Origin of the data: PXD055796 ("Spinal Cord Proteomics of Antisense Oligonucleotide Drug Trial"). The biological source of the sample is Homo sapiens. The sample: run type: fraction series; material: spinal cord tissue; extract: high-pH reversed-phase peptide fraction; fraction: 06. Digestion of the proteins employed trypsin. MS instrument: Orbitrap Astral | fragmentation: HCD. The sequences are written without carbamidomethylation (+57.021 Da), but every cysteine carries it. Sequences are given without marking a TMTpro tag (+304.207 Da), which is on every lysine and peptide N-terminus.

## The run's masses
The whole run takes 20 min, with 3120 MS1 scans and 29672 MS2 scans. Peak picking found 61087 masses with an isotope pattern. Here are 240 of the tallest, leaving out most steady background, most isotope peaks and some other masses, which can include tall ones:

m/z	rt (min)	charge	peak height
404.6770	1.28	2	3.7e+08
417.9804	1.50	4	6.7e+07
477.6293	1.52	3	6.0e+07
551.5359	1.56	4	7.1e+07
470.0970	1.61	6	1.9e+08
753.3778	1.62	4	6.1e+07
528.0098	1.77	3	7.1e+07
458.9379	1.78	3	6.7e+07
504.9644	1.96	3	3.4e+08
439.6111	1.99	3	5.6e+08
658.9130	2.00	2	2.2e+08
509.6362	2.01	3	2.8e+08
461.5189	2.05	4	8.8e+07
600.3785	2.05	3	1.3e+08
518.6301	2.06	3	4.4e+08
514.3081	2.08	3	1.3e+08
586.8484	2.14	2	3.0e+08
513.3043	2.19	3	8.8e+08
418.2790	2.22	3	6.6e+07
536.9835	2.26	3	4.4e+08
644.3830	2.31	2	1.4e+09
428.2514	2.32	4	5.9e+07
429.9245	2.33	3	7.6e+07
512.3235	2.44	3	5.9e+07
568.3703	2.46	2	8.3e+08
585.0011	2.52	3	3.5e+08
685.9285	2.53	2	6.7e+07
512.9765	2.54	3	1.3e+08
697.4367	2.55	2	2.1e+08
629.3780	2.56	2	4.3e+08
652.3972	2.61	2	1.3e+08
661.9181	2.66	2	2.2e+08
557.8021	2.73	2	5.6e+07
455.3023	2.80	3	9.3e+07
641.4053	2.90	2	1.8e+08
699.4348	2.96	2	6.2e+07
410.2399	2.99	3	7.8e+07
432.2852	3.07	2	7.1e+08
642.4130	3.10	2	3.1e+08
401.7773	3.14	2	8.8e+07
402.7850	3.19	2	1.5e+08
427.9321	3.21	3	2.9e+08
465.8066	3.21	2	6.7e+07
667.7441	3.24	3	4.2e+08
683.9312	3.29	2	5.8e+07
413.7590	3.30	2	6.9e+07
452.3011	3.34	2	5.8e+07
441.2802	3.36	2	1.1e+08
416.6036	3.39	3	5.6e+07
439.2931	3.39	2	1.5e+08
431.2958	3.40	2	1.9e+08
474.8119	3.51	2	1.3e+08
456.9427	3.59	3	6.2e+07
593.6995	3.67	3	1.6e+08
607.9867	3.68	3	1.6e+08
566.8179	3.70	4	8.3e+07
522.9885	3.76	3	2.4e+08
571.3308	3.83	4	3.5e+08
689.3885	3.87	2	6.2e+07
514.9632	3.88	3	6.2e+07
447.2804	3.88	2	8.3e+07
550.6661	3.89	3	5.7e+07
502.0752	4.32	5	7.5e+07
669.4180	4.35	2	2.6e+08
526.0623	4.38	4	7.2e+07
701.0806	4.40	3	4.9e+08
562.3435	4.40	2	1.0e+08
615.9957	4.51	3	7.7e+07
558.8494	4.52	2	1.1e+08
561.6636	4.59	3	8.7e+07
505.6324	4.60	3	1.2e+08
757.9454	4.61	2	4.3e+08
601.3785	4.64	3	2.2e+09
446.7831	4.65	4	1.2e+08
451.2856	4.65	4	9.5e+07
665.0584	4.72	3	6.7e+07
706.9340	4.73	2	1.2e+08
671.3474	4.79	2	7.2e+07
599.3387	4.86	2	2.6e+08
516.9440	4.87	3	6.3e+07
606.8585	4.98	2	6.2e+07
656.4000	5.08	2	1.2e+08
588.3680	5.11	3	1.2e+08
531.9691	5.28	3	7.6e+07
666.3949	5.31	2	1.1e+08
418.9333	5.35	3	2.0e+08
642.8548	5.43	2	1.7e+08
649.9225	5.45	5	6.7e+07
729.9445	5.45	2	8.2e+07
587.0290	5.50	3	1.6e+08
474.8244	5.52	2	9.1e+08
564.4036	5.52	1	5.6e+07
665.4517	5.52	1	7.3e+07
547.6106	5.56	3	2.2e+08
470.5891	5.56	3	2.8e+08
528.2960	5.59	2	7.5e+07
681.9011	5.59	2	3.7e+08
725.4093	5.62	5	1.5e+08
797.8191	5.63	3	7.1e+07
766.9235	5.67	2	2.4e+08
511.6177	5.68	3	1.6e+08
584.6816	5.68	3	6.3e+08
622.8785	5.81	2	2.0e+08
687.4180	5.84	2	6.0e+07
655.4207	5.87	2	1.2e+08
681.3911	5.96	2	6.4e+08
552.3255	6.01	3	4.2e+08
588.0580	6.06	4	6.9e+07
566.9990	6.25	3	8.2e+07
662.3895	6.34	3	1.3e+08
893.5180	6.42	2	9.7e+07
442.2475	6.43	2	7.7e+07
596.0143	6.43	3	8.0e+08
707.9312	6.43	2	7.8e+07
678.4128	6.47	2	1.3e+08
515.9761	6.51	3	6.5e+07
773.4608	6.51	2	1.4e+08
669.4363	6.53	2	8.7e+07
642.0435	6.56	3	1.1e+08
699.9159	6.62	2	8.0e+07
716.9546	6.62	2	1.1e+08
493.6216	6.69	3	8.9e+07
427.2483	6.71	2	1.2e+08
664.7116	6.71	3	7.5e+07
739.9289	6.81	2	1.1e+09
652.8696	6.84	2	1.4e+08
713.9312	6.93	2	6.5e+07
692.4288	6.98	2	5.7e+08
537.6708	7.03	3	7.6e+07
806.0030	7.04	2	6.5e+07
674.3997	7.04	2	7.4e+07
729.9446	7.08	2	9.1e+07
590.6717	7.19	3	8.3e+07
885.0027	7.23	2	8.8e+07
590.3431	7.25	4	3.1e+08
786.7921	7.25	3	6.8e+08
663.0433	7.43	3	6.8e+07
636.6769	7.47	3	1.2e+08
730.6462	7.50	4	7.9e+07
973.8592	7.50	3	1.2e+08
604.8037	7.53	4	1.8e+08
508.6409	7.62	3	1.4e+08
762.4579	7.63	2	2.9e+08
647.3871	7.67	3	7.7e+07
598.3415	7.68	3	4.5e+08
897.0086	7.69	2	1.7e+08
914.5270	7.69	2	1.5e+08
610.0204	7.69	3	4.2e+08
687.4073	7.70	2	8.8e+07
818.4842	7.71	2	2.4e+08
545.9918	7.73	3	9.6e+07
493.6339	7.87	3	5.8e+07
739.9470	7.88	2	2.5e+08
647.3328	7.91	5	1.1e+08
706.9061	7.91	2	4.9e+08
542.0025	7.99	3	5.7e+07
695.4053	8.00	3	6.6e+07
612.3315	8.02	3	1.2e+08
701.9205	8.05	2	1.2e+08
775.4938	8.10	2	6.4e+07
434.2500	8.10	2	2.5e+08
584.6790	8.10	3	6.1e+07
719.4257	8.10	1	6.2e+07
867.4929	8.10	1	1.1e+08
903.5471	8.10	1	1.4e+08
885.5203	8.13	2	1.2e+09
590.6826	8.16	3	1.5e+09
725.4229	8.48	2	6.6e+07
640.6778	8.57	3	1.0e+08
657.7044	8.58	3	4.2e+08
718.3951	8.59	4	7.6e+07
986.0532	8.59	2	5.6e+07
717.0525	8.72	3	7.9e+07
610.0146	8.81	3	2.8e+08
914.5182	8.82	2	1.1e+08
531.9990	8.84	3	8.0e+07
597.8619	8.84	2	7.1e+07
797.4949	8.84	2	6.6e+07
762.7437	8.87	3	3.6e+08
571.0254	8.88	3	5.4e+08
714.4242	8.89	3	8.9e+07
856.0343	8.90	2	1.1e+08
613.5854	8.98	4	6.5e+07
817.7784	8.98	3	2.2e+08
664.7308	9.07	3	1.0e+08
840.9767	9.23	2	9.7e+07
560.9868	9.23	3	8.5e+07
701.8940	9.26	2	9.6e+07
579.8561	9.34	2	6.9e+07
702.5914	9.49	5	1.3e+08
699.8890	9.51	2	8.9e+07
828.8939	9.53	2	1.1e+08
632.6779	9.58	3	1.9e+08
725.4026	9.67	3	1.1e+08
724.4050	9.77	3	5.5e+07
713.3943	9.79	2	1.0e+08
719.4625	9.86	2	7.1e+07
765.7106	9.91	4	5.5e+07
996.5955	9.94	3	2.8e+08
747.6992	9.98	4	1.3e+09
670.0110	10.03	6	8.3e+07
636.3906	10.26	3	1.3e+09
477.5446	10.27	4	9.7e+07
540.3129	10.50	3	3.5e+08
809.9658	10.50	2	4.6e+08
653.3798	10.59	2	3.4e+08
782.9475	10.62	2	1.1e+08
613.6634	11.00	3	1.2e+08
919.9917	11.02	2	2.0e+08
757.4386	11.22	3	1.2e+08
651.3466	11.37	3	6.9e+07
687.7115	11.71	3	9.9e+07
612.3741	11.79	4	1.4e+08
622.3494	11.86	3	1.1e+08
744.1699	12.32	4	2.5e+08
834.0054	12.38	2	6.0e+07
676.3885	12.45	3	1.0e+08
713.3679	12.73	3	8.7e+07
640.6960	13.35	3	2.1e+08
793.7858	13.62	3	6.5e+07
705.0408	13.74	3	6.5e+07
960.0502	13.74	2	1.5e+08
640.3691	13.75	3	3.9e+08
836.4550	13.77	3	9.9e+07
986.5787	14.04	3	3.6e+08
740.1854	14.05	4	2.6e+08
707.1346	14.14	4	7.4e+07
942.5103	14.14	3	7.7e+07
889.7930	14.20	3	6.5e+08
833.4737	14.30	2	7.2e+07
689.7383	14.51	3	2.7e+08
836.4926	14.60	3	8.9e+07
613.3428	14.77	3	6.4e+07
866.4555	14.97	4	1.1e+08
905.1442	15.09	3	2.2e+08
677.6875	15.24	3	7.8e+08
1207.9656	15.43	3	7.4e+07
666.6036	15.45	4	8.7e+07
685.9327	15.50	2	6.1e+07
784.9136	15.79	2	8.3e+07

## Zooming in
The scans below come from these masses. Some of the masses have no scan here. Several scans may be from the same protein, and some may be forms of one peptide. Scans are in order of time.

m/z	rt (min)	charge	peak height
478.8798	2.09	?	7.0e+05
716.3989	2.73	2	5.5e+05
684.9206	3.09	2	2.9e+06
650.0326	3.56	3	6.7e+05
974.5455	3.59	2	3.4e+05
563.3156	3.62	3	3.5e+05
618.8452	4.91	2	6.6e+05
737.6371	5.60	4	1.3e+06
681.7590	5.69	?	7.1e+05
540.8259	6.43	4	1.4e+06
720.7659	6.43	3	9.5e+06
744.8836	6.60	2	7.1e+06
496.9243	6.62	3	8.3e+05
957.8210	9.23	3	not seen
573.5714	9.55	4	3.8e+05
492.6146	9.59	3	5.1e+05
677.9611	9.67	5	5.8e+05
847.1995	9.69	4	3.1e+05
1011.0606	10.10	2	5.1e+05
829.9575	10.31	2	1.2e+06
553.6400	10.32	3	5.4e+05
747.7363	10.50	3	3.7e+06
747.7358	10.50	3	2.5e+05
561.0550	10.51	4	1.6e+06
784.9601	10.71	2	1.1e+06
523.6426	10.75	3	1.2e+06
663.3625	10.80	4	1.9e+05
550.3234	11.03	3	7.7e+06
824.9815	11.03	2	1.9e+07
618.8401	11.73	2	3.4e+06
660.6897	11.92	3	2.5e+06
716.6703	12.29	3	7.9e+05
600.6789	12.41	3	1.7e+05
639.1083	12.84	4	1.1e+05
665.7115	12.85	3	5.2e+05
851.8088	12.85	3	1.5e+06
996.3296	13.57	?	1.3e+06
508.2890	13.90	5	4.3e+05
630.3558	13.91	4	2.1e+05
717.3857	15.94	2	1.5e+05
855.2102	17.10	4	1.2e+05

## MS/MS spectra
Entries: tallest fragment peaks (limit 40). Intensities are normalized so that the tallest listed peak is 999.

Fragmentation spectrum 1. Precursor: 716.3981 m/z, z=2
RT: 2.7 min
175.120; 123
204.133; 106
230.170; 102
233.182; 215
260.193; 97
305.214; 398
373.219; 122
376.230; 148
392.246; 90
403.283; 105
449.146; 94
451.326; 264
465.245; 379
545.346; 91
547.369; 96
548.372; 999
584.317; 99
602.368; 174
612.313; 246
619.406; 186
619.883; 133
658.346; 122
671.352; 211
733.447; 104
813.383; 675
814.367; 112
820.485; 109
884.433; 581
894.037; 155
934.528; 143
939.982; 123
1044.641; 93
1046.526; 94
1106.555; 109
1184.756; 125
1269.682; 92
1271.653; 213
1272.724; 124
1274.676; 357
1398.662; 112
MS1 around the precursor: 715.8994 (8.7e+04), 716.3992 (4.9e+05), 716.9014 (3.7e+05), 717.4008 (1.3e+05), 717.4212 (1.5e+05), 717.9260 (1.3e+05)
Assignment: CFSNAPK
Match confidence: 0.99
Protein: Protein phosphatase 1B (PPM1B, O75688)
Peak annotations: 548.372 -> y2 | 813.383 -> b4 | 884.433 -> b5 | 305.214 -> intact tag | 465.245 -> b1 | 451.326 -> y1 | 612.313 -> b2 | 671.352 -> a3 | 619.406 -> y3 | 820.485 -> y5 | 733.447 -> y4 | 584.317 -> a2

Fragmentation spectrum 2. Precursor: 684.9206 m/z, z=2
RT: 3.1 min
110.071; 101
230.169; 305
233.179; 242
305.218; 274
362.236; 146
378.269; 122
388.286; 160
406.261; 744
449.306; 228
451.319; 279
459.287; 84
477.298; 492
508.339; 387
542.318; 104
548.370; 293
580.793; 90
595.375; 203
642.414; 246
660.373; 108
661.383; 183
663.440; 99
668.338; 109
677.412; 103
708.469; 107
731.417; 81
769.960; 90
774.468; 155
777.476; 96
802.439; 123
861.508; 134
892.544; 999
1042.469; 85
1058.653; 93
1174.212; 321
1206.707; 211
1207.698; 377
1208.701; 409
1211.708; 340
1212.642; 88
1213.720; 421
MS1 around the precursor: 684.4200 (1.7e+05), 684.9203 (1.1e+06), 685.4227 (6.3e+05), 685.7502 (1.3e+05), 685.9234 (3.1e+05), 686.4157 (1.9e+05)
Assignment: TAPSLSGK
Match confidence: 0.99
Protein: Catenin beta-1 (CTNNB1, P35222)
Peak annotations: 892.544 -> y6 | 406.261 -> b1 | 477.298 -> b2 | 508.339 -> y2 | 451.319 -> y1 | 449.306 -> a2 | 595.375 -> y3 | 661.383 -> b4 | 774.468 -> b5 | 861.508 -> b6 | 378.269 -> a1 | 708.469 -> y4 | 777.476 -> y5-H2O | 459.287 -> b2-H2O

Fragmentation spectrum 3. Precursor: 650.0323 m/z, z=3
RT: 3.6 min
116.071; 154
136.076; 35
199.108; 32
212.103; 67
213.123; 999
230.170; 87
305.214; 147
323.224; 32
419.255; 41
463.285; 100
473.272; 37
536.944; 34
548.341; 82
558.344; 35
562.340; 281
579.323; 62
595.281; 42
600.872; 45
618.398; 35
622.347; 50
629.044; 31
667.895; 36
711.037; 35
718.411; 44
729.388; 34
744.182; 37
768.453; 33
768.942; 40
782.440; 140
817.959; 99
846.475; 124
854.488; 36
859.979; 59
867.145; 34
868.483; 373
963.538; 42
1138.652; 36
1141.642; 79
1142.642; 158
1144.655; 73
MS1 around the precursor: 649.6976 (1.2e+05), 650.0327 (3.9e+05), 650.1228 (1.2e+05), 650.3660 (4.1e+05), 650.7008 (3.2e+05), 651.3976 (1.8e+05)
Assignment: GTPMKPNTQATPP
Match confidence: 0.99
Protein: Intercellular adhesion molecule 1 (ICAM1, P05362)
Peak annotations: 213.123 -> y2 | 868.483 -> b11++ | 562.340 -> b5++ | 116.071 -> y1 | 305.214 -> intact tag | 782.440 -> b9++ | 463.285 -> b2 | 817.959 -> b10++ | 212.103 -> int(PN) | 718.411 -> b8++ | 667.895 -> b7++ | 199.108 -> int(TP)

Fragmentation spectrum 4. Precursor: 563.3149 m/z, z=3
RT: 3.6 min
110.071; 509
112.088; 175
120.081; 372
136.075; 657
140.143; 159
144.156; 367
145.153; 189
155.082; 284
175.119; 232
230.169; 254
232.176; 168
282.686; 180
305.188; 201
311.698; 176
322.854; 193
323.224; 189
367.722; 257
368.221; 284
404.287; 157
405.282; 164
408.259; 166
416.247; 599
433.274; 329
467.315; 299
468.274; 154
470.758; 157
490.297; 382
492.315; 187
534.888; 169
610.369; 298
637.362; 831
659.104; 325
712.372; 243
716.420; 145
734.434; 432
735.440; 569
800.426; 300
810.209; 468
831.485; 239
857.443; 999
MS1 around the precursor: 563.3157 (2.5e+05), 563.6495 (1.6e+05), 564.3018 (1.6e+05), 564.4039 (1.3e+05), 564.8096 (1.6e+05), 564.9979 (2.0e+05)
Assignment: QGFYGPP[Oxidation]GP[Oxidation]K
Match confidence: 0.75
Protein: Collagen alpha-1(XVI) chain (COL16A1, Q07092), if the peptide is right
Peak annotations: 857.443 -> b5 | 637.362 -> b3 | 136.075 -> imm Y | 416.247 -> y5++ | 734.434 -> y4 | 490.297 -> b2 | 120.081 -> imm F | 433.274 -> b1 | 800.426 -> b4 | 155.082 -> int(GP) | 367.722 -> y4++ | 831.485 -> y5 | 282.686 -> y2++ | 405.282 -> a1 | 716.420 -> y4-H2O

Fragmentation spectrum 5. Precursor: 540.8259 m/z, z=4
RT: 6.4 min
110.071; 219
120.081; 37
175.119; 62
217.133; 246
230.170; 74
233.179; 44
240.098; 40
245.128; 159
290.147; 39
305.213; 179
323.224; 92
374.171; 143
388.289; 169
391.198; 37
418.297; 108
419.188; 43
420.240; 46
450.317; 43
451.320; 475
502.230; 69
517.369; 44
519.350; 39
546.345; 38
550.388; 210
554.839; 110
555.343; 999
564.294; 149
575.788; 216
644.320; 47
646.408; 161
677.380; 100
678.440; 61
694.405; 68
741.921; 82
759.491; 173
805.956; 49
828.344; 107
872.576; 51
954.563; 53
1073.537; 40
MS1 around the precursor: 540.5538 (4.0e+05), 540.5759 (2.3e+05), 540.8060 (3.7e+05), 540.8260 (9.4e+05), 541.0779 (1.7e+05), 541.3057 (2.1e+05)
Assignment: DSGLKPFEQVK
Match confidence: 0.99
Protein: Long-chain-fatty-acid--CoA ligase 1 (ACSL1, P33121)
Peak annotations: 555.343 -> b5++ | 451.320 -> y1 | 217.133 -> int(PF-CO) | 550.388 -> y2 | 305.213 -> intact tag | 245.128 -> int(PF) | 564.294 -> b3 | 374.171 -> int(PFE) | 677.380 -> b4 | 741.921 -> b8++ | 502.230 -> int(PFEQ) | 678.440 -> y3 | 954.563 -> y5 | 805.956 -> b9++ | 420.240 -> b1 | 546.345 -> b5-H2O++ | 120.081 -> imm F

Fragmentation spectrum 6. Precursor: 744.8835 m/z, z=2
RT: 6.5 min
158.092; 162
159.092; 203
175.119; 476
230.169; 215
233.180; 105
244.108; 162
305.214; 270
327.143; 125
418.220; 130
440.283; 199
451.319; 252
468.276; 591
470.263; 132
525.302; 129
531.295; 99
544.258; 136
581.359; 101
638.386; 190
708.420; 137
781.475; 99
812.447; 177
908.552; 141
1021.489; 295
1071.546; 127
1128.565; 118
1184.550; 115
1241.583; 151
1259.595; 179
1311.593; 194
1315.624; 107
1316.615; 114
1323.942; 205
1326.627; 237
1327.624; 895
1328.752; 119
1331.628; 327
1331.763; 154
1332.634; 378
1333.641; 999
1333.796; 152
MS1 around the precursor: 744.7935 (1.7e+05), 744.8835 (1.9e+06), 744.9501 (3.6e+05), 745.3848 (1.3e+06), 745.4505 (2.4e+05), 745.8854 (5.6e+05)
Assignment: YGLSSMQGWR
Match confidence: 0.99
Protein: Protein phosphatase 1B (PPM1B, O75688) (or a close relative)
Peak annotations: 468.276 -> b1 | 175.119 -> y1 | 1021.489 -> y9 | 305.214 -> intact tag | 159.092 -> imm W | 440.283 -> a1 | 638.386 -> b3 | 812.447 -> b5 | 158.092 -> y1-NH3 | 418.220 -> y3 | 525.302 -> b2 | 1071.546 -> b7 | 1128.565 -> b8

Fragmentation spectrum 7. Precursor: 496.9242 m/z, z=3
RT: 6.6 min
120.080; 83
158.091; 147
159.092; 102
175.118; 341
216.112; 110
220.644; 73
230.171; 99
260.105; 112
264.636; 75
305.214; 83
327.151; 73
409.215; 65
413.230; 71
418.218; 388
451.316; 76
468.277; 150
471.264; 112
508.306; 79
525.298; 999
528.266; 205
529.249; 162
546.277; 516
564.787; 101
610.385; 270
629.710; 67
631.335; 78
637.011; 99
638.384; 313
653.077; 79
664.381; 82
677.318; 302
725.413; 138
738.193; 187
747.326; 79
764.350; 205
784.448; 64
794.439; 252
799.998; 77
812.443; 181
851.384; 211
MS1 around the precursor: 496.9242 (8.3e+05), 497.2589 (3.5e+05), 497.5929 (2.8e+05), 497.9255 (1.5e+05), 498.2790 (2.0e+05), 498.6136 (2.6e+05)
The same neutral mass as scan 6, at another charge and at about the same time. Shared peaks include that scan's b1, b2, b3, b5, y1 and y3.
Assignment: YGLSSMQGWR
Match confidence: 0.99
Protein: Protein phosphatase 1B (PPM1B, O75688) (or a close relative)
Peak annotations: 525.298 -> b2 | 546.277 -> y4 | 418.218 -> y3 | 175.118 -> y1 | 638.384 -> b3 | 677.318 -> y5 | 610.385 -> a3 | 794.439 -> b5-H2O | 851.384 -> y7 | 764.350 -> y6 | 528.266 -> y4-H2O | 812.443 -> b5 | 529.249 -> y4-NH3 | 468.277 -> b1 | 158.091 -> y1-NH3 | 725.413 -> b4 | 260.105 -> int(MQ) | 159.092 -> imm W | 305.214 -> intact tag | 747.326 -> y6-NH3 | 784.448 -> a5

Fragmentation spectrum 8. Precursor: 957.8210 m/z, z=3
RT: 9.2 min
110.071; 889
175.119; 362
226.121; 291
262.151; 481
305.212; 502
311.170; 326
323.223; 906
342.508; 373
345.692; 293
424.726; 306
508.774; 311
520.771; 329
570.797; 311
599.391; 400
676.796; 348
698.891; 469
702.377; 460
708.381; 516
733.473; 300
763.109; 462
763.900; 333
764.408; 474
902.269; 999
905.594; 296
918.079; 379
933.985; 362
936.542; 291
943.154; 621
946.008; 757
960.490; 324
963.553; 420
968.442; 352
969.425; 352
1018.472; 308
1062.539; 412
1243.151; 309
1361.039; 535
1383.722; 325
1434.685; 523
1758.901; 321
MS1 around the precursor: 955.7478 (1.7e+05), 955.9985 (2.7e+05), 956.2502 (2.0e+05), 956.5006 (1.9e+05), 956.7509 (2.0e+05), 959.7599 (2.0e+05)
Assignment: SGSTAVGVLISPQHTYFINCGDSR selected as M+1
Match confidence: 0.60
Protein: Protein phosphatase 1A (PPM1A, P35813), if the peptide is right
Peak annotations: 110.071 -> imm H | 708.381 -> b5 | 305.212 -> intact tag | 262.151 -> y2 | 963.553 -> b8 | 175.119 -> y1 | 968.442 -> y8 | 676.796 -> y11-NH3++

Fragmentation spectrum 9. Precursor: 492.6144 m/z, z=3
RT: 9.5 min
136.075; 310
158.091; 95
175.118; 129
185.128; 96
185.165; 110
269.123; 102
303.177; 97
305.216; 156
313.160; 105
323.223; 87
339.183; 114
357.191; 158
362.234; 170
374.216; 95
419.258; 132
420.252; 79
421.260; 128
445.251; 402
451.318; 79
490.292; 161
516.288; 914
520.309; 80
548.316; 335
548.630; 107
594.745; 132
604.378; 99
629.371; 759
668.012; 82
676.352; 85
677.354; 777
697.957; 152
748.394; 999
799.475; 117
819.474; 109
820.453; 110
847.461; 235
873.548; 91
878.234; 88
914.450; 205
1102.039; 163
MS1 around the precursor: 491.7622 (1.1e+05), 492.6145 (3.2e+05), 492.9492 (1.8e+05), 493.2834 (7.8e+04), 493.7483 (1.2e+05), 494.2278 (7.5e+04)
Assignment: GWEAVLAAAQR
Match confidence: 0.99
Protein: Reticulophagy regulator 2 (RETREG2, Q8NC44)
Peak annotations: 748.394 -> b4 | 516.288 -> y5 | 677.354 -> b3 | 629.371 -> y6 | 445.251 -> y4 | 548.316 -> b2 | 847.461 -> b5 | 362.234 -> b1 | 357.191 -> y3-NH3 | 305.216 -> intact tag | 175.118 -> y1 | 799.475 -> y8 | 303.177 -> y2 | 185.128 -> int(LA) | 158.091 -> y1-NH3 | 374.216 -> y3

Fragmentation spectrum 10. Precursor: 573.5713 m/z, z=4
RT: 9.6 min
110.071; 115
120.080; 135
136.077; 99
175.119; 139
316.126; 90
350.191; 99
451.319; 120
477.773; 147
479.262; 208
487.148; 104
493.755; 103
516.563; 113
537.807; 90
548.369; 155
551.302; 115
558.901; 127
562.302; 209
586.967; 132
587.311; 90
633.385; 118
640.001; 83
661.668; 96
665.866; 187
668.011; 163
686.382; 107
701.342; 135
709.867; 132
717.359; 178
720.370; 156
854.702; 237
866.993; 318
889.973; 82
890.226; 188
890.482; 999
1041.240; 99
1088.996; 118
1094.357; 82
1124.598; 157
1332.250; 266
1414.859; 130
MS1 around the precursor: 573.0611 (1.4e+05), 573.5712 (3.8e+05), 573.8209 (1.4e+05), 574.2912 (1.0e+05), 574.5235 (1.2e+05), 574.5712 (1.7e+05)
Assignment: HADALAAFASGLAQDPK
Match confidence: 0.90
Protein: Tetratricopeptide repeat protein 28 (TTC28, Q96AY4)
Peak annotations: 548.369 -> y2 | 477.773 -> b7++ | 120.080 -> imm F | 451.319 -> y1 | 110.071 -> imm H | 551.302 -> b8++ | 350.191 -> b4++ | 889.973 -> y15++

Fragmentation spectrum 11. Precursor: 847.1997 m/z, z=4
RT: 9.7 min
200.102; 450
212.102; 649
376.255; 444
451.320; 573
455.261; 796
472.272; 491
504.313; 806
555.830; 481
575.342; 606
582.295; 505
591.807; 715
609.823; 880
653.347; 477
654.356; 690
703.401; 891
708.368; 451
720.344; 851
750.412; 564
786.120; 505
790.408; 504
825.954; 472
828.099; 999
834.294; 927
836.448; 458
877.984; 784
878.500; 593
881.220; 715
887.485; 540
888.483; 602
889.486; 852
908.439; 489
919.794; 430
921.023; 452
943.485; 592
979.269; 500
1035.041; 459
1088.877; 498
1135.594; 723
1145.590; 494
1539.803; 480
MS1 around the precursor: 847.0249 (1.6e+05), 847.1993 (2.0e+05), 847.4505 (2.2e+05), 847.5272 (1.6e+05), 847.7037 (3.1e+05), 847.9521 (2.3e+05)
Assignment: GAAAQGQTQTVAAQAQALAAQAAAAAHAAQAHR
Match confidence: 0.90
Protein: Phosphatidylinositol 4-kinase type 2-alpha (PI4K2A, Q9BTU6)
Peak annotations: 703.401 -> b5 | 504.313 -> b3 | 575.342 -> b4 | 888.483 -> b7 | 790.408 -> y7 | 1145.590 -> y12 | 653.347 -> y6 | 1035.041 -> y22++ | 708.368 -> y15++

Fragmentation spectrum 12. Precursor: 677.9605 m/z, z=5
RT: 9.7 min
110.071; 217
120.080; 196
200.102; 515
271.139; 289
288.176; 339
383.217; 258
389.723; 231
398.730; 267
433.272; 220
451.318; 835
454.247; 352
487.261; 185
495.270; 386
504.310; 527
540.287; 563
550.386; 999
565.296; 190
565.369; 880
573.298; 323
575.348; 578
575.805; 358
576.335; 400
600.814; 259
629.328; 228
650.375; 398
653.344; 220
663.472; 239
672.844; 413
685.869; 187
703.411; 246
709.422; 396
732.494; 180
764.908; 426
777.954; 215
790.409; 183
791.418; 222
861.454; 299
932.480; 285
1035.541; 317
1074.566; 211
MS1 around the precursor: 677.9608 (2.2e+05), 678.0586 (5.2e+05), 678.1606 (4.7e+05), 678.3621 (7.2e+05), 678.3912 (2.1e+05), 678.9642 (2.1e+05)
The same neutral mass as scan 11, at another charge and at about the same time. The peaks in common include scan 11's b3, b4, b5, y6 and y7.
Assignment: GAAAQGQTQTVAAQAQALAAQAAAAAHAAQAHR
Match confidence: 0.90
Protein: Phosphatidylinositol 4-kinase type 2-alpha (PI4K2A, Q9BTU6)
Peak annotations: 575.348 -> b4 | 504.310 -> b3 | 764.908 -> y16++ | 672.844 -> y14++ | 573.298 -> y12++ | 861.454 -> y8 | 271.139 -> int(AAQ) | 932.480 -> y9 | 383.217 -> y3 | 703.411 -> b5 | 653.344 -> y6 | 433.272 -> b2 | 110.071 -> imm H | 1074.566 -> y11 | 790.409 -> y7

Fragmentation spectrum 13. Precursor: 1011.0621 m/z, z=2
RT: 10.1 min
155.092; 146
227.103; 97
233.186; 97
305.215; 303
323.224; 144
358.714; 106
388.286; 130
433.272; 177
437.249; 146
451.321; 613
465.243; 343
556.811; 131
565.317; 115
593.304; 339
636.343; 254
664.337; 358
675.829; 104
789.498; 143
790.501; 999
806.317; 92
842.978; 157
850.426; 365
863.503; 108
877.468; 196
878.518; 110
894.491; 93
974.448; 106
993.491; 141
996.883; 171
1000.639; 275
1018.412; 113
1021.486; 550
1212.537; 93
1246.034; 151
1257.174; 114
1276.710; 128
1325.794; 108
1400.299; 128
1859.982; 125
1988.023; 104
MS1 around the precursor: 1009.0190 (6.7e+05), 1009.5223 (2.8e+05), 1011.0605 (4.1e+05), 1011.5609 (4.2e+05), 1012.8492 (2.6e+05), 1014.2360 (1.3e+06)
Assignment: CQAWGNPLPELK
Match confidence: 0.99
Protein: Intercellular adhesion molecule 1 (ICAM1, P05362)
Peak annotations: 790.501 -> y4 | 451.321 -> y1 | 1021.486 -> b6 | 850.426 -> b4 | 664.337 -> b3 | 465.243 -> b1 | 593.304 -> b2 | 305.215 -> intact tag | 1000.639 -> y6 | 636.343 -> a3 | 437.249 -> a1 | 993.491 -> a6 | 227.103 -> int(PE)

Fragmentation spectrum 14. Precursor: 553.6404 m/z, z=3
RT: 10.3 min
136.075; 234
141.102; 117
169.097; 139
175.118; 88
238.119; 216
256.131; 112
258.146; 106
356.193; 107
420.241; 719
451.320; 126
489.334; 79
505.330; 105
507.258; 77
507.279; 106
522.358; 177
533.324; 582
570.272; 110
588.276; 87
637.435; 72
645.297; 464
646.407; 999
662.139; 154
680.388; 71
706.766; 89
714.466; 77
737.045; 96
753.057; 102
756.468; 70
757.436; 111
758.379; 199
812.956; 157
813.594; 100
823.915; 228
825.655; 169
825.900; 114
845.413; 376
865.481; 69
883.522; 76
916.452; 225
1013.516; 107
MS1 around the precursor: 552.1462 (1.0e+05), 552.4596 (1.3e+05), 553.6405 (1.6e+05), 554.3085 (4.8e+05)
Assignment: DLLPASLGSYYR
Match confidence: 0.99
Protein: Receptor-type tyrosine-protein phosphatase gamma (PTPRG, P23470)
Peak annotations: 646.407 -> b3 | 420.241 -> b1 | 533.324 -> b2 | 645.297 -> y5 | 845.413 -> y7 | 136.075 -> imm Y | 916.452 -> y8 | 238.119 -> int(PAS-H2O) | 758.379 -> y6 | 169.097 -> int(PA) | 141.102 -> int(PA-CO) | 256.131 -> int(PAS) | 570.272 -> y4-H2O | 1013.516 -> y9 | 258.146 -> int(SLG) | 505.330 -> a2 | 175.118 -> y1 | 588.276 -> y4 | 507.258 -> y9++ | 883.522 -> b6-H2O

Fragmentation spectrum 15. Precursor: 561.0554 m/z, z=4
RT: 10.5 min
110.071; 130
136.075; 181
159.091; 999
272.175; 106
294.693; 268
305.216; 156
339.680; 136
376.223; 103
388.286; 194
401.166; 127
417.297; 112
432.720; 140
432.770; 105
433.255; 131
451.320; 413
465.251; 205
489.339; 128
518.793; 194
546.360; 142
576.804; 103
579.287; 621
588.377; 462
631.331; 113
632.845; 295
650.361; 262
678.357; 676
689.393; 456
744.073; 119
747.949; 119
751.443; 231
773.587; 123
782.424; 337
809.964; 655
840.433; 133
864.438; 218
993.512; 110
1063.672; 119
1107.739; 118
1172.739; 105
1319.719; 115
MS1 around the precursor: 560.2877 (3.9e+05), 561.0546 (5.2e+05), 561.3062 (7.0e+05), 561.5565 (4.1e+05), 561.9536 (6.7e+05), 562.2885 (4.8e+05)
Assignment: CNVWILDGDLYHK
Match confidence: 0.99
Protein: Cytoplasmic dynein 1 light intermediate chain 2 (DYNC1LI2, O43237) (or a close relative)
Peak annotations: 159.091 -> imm W | 678.357 -> b3 | 579.287 -> b2 | 588.377 -> y2 | 689.393 -> y9++ | 451.320 -> y1 | 782.424 -> y10++ | 632.845 -> y8++ | 294.693 -> y2++ | 650.361 -> a3 | 751.443 -> y3 | 864.438 -> b4 | 465.251 -> b1 | 518.793 -> y6++ | 136.075 -> imm Y | 305.216 -> intact tag | 110.071 -> imm H | 401.166 -> int(LDGD) | 432.770 -> y4++ | 376.223 -> y3++

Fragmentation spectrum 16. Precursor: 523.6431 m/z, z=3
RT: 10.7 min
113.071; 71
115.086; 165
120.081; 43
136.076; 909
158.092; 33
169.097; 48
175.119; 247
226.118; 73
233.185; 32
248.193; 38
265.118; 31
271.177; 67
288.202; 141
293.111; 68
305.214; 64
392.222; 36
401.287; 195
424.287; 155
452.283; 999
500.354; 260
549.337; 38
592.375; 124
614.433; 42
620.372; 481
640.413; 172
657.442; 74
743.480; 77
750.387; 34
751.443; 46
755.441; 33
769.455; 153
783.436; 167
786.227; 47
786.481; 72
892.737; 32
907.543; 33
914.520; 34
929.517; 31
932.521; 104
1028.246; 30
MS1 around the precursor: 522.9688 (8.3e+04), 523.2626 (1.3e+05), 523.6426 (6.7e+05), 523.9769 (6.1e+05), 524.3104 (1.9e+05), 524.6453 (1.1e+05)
Assignment: FPAYERVLLR selected as M+1
Match confidence: 0.90
Protein: Tight junction protein 2 (TJP2, Q9UDY2)
Peak annotations: 452.283 -> b1 | 136.076 -> imm Y | 620.372 -> b3 | 500.354 -> y4 | 175.119 -> y1 | 401.287 -> y3 | 783.436 -> b4 | 424.287 -> a1 | 288.202 -> y2 | 592.375 -> a3 | 293.111 -> int(YE) | 271.177 -> y2-NH3 | 305.214 -> intact tag | 169.097 -> int(PA) | 120.081 -> imm F | 549.337 -> b2 | 755.441 -> a4 | 158.092 -> y1-NH3 | 265.118 -> int(YE-CO)

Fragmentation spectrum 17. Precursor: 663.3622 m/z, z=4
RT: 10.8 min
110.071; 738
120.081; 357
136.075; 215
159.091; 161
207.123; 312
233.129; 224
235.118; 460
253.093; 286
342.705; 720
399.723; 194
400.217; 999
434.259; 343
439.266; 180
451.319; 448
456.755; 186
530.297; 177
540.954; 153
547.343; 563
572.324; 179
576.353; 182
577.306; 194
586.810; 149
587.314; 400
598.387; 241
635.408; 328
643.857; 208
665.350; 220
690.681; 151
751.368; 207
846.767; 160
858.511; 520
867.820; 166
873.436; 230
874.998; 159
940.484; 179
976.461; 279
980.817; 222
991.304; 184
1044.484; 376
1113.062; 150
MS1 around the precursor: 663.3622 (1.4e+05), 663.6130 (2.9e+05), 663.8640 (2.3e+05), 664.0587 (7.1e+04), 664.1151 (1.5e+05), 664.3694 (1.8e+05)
Assignment: ELHDLFN[Deamidated]LPHDRPYFK
Match confidence: 0.60
Not ruled out: ELHDLFNLPHDRPYFK selected as M+1, 0.30
Protein: Ufm1-specific protease 2 (UFSP2, Q9NUQ7)
Peak annotations under the best match: 400.217 -> b4++ | 110.071 -> imm H | 342.705 -> b3++ | 547.343 -> b2 | 858.511 -> y4 | 235.118 -> int(PH) | 451.319 -> y1 | 120.081 -> imm F | 434.259 -> b1 | 207.123 -> int(PH-CO) | 253.093 -> int(HD) | 598.387 -> y2 | 136.075 -> imm Y | 456.755 -> b5++ | 530.297 -> b6++

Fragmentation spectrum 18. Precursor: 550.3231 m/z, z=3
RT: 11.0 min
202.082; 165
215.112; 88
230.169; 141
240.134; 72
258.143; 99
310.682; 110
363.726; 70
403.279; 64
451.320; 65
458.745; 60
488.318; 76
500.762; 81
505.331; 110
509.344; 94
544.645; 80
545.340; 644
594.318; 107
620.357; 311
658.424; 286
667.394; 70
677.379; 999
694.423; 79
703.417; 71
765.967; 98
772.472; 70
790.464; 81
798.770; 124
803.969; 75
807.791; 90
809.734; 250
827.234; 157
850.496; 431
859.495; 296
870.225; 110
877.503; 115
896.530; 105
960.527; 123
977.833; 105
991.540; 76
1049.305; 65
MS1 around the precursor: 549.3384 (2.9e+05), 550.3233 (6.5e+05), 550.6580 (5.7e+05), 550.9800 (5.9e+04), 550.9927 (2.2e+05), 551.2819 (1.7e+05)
Assignment: SLDGISNIGSIIR
Match confidence: 0.99
Protein: Phospholipid scramblase 4 (PLSCR4, Q9NRQ2)
Peak annotations: 677.379 -> b4 | 545.340 -> y5 | 620.357 -> b3 | 859.495 -> y8 | 658.424 -> y6 | 202.082 -> int(SN) | 877.503 -> b6 | 505.331 -> b2 | 258.143 -> int(GIS) | 790.464 -> b5 | 544.645 -> prec-NH3+++ | 488.318 -> y4 | 991.540 -> b7 | 240.134 -> int(GIS-H2O) | 772.472 -> y7

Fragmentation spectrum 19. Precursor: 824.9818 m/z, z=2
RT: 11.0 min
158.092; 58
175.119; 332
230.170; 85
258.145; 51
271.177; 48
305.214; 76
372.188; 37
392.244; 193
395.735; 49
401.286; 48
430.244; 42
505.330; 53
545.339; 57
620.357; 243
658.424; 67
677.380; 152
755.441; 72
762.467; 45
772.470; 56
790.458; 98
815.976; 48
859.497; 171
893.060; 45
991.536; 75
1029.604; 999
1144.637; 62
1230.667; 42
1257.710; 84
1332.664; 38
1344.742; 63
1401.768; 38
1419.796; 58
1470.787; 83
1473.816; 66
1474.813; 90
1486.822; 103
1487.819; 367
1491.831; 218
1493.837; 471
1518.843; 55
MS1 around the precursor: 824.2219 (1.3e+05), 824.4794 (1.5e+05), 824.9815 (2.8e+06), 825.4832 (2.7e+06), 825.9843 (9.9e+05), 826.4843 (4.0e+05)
Same neutral mass as scan 18, at another charge and at about the same time. Shared peaks include scan 18's b3, b4, b5, b7, y5, y6, y7 and y8.
Assignment: SLDGISNIGSIIR
Match confidence: 0.99
Protein: Phospholipid scramblase 4 (PLSCR4, Q9NRQ2)
Peak annotations: 1029.604 -> y10 | 175.119 -> y1 | 620.357 -> b3 | 392.244 -> b1 | 859.497 -> y8 | 677.380 -> b4 | 790.458 -> b5 | 1257.710 -> y12 | 305.214 -> intact tag | 991.536 -> b7 | 755.441 -> y7-NH3 | 658.424 -> y6 | 1344.742 -> b11-NH3 | 1144.637 -> y11 | 158.092 -> y1-NH3 | 545.339 -> y5 | 772.470 -> y7 | 505.330 -> b2 | 258.145 -> int(GIS) | 401.286 -> y3 | 271.177 -> y2-NH3 | 815.976 -> prec-H2O++ | 762.467 -> a5 | 1230.667 -> b10-H2O | 372.188 -> int(GISN)

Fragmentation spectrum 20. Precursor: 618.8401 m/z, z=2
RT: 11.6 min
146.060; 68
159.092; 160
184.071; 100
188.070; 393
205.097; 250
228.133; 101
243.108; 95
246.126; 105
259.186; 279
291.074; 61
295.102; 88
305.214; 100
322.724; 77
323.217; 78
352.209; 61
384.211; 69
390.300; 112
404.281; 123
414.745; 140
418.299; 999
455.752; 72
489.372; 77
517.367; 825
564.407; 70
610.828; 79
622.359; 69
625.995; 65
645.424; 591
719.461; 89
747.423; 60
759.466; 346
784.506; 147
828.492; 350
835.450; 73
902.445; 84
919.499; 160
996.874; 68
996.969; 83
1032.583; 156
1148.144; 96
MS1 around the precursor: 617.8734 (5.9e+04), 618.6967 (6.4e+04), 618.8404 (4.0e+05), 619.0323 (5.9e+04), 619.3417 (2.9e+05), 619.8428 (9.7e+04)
Assignment: LVQNCLW
Match confidence: 0.99
Protein: Catenin beta-1 (CTNNB1, P35222) (or a close relative)
Peak annotations: 418.299 -> b1 | 517.367 -> b2 | 645.424 -> b3 | 759.466 -> b4 | 205.097 -> y1 | 159.092 -> imm W | 919.499 -> b5 | 1032.583 -> b6 | 390.300 -> a1 | 228.133 -> int(VQ) | 305.214 -> intact tag | 243.108 -> int(QN) | 489.372 -> a2

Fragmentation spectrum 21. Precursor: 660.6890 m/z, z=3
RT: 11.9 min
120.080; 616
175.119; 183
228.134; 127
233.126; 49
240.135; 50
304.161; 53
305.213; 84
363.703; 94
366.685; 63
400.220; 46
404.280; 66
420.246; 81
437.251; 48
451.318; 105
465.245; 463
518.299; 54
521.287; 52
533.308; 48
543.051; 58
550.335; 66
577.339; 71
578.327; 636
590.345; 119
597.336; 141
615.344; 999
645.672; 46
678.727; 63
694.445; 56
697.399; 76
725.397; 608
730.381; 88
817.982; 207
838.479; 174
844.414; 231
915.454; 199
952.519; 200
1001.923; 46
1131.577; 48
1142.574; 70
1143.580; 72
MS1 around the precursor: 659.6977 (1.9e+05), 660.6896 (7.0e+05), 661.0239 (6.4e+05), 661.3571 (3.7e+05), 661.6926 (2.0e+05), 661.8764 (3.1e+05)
Assignment: CLFLNLANDPTIER
Match confidence: 0.99
Protein: V-type proton ATPase subunit B, brain isoform (ATP6V1B2, P21281) (or a close relative)
Peak annotations: 615.344 -> y5 | 578.327 -> b2 | 120.080 -> imm F | 725.397 -> b3 | 465.245 -> b1 | 844.414 -> y7 | 952.519 -> b5 | 915.454 -> y8 | 175.119 -> y1 | 838.479 -> b4 | 597.336 -> y5-H2O | 228.134 -> int(LN) | 730.381 -> y6 | 305.213 -> intact tag | 697.399 -> a3 | 1143.580 -> y10 M+1 | 1142.574 -> y10 | 550.335 -> a2 | 518.299 -> y4 | 304.161 -> y2 | 437.251 -> a1 | 400.220 -> y3-NH3

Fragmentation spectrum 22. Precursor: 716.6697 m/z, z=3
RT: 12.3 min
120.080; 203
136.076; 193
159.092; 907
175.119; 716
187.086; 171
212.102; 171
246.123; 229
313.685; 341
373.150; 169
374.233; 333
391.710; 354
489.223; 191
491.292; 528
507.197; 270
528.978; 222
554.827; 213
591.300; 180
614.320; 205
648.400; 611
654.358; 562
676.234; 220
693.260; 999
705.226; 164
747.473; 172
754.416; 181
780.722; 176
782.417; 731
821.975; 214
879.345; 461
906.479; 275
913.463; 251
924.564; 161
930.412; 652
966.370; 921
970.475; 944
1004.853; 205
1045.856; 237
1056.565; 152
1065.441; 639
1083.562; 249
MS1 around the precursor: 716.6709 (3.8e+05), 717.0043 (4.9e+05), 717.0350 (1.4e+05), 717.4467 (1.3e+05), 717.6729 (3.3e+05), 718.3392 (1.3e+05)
Assignment: WYQMGIVSWGEGCDR
Match confidence: 0.99
Protein: Prothrombin (F2, P00734)
Peak annotations: 693.260 -> y6 | 970.475 -> b5 | 966.370 -> y8 | 159.092 -> imm W | 782.417 -> b3 | 175.119 -> y1 | 1065.441 -> y9 | 654.358 -> b2 | 491.292 -> b1 | 879.345 -> y7 | 507.197 -> y4 | 913.463 -> b4 | 1083.562 -> b6 | 676.234 -> y6-NH3 | 136.076 -> imm Y | 754.416 -> a3 | 373.150 -> int(WGE)

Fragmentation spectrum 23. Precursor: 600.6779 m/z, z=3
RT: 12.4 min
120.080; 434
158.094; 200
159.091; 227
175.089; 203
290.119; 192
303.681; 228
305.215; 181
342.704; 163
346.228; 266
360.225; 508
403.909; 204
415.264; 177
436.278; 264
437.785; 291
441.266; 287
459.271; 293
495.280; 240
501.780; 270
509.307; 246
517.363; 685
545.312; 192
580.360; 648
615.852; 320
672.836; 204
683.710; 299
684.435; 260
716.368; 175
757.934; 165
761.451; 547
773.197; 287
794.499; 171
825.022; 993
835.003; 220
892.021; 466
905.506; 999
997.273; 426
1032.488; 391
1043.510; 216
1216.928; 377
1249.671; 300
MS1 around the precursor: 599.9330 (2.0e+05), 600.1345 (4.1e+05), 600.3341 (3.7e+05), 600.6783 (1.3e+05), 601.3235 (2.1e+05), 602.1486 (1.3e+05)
Assignment: FGPIADIAMEK
Match confidence: 0.45
Protein: Tight junction protein 2 (TJP2, Q9UDY2), if the peptide is right
Peak annotations: 905.506 -> b6 | 580.360 -> y2 | 120.080 -> imm F | 509.307 -> b2 | 305.215 -> intact tag

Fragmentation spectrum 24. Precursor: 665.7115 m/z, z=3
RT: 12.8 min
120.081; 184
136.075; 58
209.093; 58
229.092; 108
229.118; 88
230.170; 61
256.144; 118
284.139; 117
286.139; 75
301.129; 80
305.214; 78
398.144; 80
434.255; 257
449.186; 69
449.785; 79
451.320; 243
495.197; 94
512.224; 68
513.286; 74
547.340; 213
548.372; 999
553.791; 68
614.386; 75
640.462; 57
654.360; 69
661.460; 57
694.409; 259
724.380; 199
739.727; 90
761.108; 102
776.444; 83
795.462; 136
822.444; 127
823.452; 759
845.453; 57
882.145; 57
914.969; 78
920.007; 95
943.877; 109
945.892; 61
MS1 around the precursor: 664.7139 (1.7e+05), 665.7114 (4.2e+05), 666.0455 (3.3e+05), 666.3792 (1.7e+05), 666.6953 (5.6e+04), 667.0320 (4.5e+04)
Assignment: ELFEPWNNLPK
Match confidence: 0.99
Protein: DNA dC->dU-editing enzyme APOBEC-3G (APOBEC3G, Q9HC16)
Peak annotations: 548.372 -> y2 | 823.452 -> b4 | 694.409 -> b3 | 434.255 -> b1 | 451.320 -> y1 | 547.340 -> b2 | 120.081 -> imm F | 795.462 -> a4 | 256.144 -> int(PW-CO) | 284.139 -> int(PW) | 229.092 -> int(NN) | 301.129 -> int(WN) | 305.214 -> intact tag | 512.224 -> int(PWNN) | 661.460 -> y3

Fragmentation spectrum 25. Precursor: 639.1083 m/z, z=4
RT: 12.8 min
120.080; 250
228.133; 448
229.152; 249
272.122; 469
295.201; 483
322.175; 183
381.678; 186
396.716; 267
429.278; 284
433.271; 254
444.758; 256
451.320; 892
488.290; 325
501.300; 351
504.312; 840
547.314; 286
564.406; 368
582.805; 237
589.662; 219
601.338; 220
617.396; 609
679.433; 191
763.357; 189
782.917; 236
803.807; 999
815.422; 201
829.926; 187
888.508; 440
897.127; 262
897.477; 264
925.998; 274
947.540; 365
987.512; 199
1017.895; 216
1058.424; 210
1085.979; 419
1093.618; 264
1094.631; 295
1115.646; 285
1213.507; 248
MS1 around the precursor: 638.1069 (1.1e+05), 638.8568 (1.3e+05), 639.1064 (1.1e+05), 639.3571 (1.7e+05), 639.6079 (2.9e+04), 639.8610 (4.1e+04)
Assignment: QAIVGDINIACP[Oxidation]GMLDLK selected as M+1
Match confidence: 0.65
Not ruled out: QAIVGDINIACPGM[Oxidation]LDLK selected as M+1, 0.35
Protein: Acyl-CoA-binding domain-containing protein 7 (ACBD7, Q8N6N7)
Peak annotations under the best match: 451.320 -> y1 | 504.312 -> b2 | 617.396 -> b3 | 272.122 -> int(VGD) | 888.508 -> b6 | 564.406 -> y2 | 1094.631 -> y7 M+1 | 547.314 -> y7++ | 1115.646 -> b8 | 1093.618 -> y7 | 433.271 -> b1 | 679.433 -> y3

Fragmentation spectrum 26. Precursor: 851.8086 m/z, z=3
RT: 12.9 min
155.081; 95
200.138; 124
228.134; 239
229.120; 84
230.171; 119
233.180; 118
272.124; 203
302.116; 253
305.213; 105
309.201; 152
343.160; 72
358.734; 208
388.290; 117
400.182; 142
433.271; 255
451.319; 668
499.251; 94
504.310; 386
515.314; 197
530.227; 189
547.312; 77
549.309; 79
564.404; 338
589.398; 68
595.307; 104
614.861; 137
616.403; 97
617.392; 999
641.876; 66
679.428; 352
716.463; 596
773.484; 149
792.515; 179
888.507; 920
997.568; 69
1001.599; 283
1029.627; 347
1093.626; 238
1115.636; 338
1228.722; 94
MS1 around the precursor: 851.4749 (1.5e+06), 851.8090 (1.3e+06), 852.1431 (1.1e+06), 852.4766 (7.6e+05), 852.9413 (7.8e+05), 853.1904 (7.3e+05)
Assignment: QAIVGDINIACP[Oxidation]GMLDLK selected as M+1
Match confidence: 0.65
Not ruled out: QAIVGDINIACPGM[Oxidation]LDLK selected as M+1, 0.30
Protein: Acyl-CoA-binding domain-containing protein 7 (ACBD7, Q8N6N7)
Peak annotations under the best match: 617.392 -> b3 | 888.507 -> b6 | 451.319 -> y1 | 716.463 -> b4 | 504.310 -> b2 | 679.428 -> y3 | 564.404 -> y2 | 1115.636 -> b8 | 1001.599 -> b7 | 433.271 -> b1 | 302.116 -> int(P[Oxidation]GM) | 228.134 -> int(IN) | 1093.626 -> y7 | 272.124 -> int(VGD) | 530.227 -> int(P[Oxidation]GMLD) | 792.515 -> y4 | 773.484 -> b5 | 400.182 -> int(GDIN) | 200.138 -> int(IN-CO) | 305.213 -> intact tag | 1228.722 -> b9 | 229.120 -> int(DI) | 547.312 -> y7++ | 343.160 -> int(DIN) | 589.398 -> a3

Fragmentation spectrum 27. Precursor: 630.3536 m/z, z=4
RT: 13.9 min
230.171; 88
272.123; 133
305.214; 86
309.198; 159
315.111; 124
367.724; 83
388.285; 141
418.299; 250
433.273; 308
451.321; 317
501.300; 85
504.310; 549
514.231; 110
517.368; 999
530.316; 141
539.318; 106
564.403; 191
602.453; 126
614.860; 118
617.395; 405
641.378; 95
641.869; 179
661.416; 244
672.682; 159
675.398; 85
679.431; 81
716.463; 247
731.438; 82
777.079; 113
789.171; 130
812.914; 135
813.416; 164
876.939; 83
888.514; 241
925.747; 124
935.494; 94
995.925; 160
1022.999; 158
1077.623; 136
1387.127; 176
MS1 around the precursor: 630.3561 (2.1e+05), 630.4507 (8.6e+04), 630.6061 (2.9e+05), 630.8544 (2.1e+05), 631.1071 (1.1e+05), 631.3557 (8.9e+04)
Assignment: no peptide assigned

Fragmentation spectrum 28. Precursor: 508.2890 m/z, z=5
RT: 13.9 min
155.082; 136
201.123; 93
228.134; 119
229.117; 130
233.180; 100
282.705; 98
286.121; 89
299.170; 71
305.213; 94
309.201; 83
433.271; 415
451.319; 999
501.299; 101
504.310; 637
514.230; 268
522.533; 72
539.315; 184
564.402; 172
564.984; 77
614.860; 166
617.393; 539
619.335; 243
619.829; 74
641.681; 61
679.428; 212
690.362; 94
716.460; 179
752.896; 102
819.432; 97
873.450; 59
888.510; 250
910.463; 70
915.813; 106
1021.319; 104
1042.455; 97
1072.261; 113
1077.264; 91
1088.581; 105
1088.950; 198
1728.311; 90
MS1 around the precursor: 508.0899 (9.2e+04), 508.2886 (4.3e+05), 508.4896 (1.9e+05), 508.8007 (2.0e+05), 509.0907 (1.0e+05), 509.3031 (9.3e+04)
Assignment: QAIVGDINIACPGMLDLK selected as M+1
Match confidence: 0.99
Protein: Acyl-CoA-binding domain-containing protein 7 (ACBD7, Q8N6N7)
Peak annotations: 451.319 -> y1 | 504.310 -> b2 | 617.393 -> b3 | 433.271 -> b1 | 514.230 -> int(PGMLD) | 888.510 -> b6 | 619.335 -> y8++ | 679.428 -> y3 | 539.315 -> y7++ | 716.460 -> b4 | 564.402 -> y2 | 155.082 -> int(PG) | 229.117 -> int(DI) | 228.134 -> int(IN) | 282.705 -> y2++ | 305.213 -> intact tag | 201.123 -> int(DI-CO) | 286.121 -> int(PGM) | 299.170 -> int(NIA)

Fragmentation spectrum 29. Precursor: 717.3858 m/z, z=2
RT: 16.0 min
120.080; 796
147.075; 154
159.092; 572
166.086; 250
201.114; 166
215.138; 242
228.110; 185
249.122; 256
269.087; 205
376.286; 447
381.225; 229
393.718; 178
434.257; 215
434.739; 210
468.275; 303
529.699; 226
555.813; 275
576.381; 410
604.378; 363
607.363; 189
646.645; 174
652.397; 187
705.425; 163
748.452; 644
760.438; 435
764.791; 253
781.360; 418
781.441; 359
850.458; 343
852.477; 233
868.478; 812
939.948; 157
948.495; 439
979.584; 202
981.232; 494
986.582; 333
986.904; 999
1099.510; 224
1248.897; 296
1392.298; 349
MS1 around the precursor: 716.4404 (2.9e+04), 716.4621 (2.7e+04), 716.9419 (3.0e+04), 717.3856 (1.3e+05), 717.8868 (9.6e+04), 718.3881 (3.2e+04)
Assignment: YLAESWLTF
Match confidence: 0.99
Protein: Reticulophagy regulator 2 (RETREG2, Q8NC44)
Peak annotations: 868.478 -> b5 | 120.080 -> imm F | 159.092 -> imm W | 781.441 -> b4 | 850.458 -> b5-H2O | 468.275 -> b1 | 249.122 -> y2-H2O | 166.086 -> y1 | 652.397 -> b3

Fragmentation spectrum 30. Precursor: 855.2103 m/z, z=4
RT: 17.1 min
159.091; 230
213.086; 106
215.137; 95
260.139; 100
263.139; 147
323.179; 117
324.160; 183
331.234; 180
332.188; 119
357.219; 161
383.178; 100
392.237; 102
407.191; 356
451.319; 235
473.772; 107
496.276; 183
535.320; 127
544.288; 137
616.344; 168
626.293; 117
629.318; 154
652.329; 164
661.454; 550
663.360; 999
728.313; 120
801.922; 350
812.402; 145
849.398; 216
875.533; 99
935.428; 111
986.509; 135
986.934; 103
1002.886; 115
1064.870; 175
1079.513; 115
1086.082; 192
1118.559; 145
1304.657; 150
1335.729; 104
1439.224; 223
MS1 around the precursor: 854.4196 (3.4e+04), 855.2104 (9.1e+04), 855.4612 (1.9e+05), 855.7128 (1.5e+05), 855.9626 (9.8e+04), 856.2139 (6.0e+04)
Assignment: ETQPPETVQNWIELLSGETWNPLK
Match confidence: 0.60
Protein: Golgi phosphoprotein 3 (GOLPH3, Q9H4A6), if the peptide is right
Peak annotations: 663.360 -> b3 | 661.454 -> y3 | 451.319 -> y1 | 159.091 -> imm W | 331.234 -> y3++ | 616.344 -> y8-NH3++ | 652.329 -> int(PPETVQ) | 986.509 -> b6 | 1335.729 -> y9

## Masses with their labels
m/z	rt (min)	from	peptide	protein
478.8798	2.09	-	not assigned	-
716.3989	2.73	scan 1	CFSNAPK	PPM1B
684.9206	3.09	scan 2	TAPSLSGK	CTNNB1
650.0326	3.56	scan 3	GTPMKPNTQATPP	ICAM1
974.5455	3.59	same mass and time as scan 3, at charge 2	GTPMKPNTQATPP	ICAM1
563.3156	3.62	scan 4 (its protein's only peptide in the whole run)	QGFYGPP[Oxidation]GP[Oxidation]K (uncertain)	COL16A1, if the peptide is right (rests on one peptide)
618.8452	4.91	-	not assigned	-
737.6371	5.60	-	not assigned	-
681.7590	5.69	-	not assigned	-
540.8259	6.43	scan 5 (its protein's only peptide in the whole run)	DSGLKPFEQVK	ACSL1 (rests on one peptide)
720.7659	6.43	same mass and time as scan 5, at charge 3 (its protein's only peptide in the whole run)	DSGLKPFEQVK	ACSL1 (rests on one peptide)
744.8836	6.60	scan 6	YGLSSMQGWR	PPM1B (or a close relative)
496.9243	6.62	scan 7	YGLSSMQGWR	PPM1B (or a close relative)
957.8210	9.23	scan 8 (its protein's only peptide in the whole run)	SGSTAVGVLISPQHTYFINCGDSR selected as M+1 (uncertain)	PPM1A, if the peptide is right (rests on one peptide)
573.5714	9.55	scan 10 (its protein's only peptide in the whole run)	HADALAAFASGLAQDPK	TTC28 (rests on one peptide)
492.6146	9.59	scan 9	GWEAVLAAAQR	RETREG2
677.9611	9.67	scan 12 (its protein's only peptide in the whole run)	GAAAQGQTQTVAAQAQALAAQAAAAAHAAQAHR	PI4K2A (rests on one peptide)
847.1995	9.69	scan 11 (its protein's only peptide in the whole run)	GAAAQGQTQTVAAQAQALAAQAAAAAHAAQAHR	PI4K2A (rests on one peptide)
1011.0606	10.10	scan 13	CQAWGNPLPELK	ICAM1
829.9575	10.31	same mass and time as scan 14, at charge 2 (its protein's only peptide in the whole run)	DLLPASLGSYYR	PTPRG (rests on one peptide)
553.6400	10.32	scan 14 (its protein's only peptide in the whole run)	DLLPASLGSYYR	PTPRG (rests on one peptide)
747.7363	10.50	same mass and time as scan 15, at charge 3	CNVWILDGDLYHK	DYNC1LI2 (or a close relative)
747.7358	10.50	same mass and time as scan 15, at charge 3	CNVWILDGDLYHK	DYNC1LI2 (or a close relative)
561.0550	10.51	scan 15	CNVWILDGDLYHK	DYNC1LI2 (or a close relative)
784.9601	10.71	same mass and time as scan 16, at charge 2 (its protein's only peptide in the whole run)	FPAYERVLLR selected as M+1	TJP2 (rests on one peptide)
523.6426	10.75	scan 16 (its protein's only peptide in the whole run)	FPAYERVLLR selected as M+1	TJP2 (rests on one peptide)
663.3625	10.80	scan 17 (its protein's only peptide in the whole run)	ELHDLFN[Deamidated]LPHDRPYFK (uncertain)	UFSP2 (rests on one peptide)
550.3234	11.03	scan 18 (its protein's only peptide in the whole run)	SLDGISNIGSIIR	PLSCR4 (rests on one peptide)
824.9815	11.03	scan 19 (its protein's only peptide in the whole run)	SLDGISNIGSIIR	PLSCR4 (rests on one peptide)
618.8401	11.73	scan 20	LVQNCLW	CTNNB1 (or a close relative)
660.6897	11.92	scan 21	CLFLNLANDPTIER	ATP6V1B2 (or a close relative)
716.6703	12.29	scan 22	WYQMGIVSWGEGCDR	F2
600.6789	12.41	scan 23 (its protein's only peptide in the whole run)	FGPIADIAMEK (only a guess)	TJP2, if the peptide is right (rests on one peptide)
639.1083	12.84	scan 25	QAIVGDINIACP[Oxidation]GMLDLK selected as M+1 (site uncertain)	ACBD7
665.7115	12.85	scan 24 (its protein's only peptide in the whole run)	ELFEPWNNLPK	APOBEC3G (rests on one peptide)
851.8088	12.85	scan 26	QAIVGDINIACP[Oxidation]GMLDLK selected as M+1 (site uncertain)	ACBD7
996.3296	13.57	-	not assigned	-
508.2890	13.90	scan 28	QAIVGDINIACPGMLDLK selected as M+1	ACBD7
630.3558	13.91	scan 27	not assigned	-
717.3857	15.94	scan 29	YLAESWLTF	RETREG2
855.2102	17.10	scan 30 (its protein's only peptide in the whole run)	ETQPPETVQNWIELLSGETWNPLK (uncertain)	GOLPH3, if the peptide is right (rests on one peptide)

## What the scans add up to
- Scans 1, 6 and 7: 2 peptides of Protein phosphatase 1B (PPM1B, O75688). These scans cover residues 24-33 and 294-300 of its 479 residues. 1 of the peptides could also come from a close relative.
- Scans 2 and 20: 2 peptides of Catenin beta-1 (CTNNB1, P35222). These scans cover residues 42-49 and 377-383 of its 781 residues. 1 of the peptides could also come from a close relative.
- Scans 3 and 13: 2 peptides of Intercellular adhesion molecule 1 (ICAM1, P05362). These scans cover residues 419-430 and 520-532 of its 532 residues.
- Scans 9 and 29: 2 peptides of Reticulophagy regulator 2 (RETREG2, Q8NC44). These scans cover residues 62-72 and 160-168 of its 543 residues.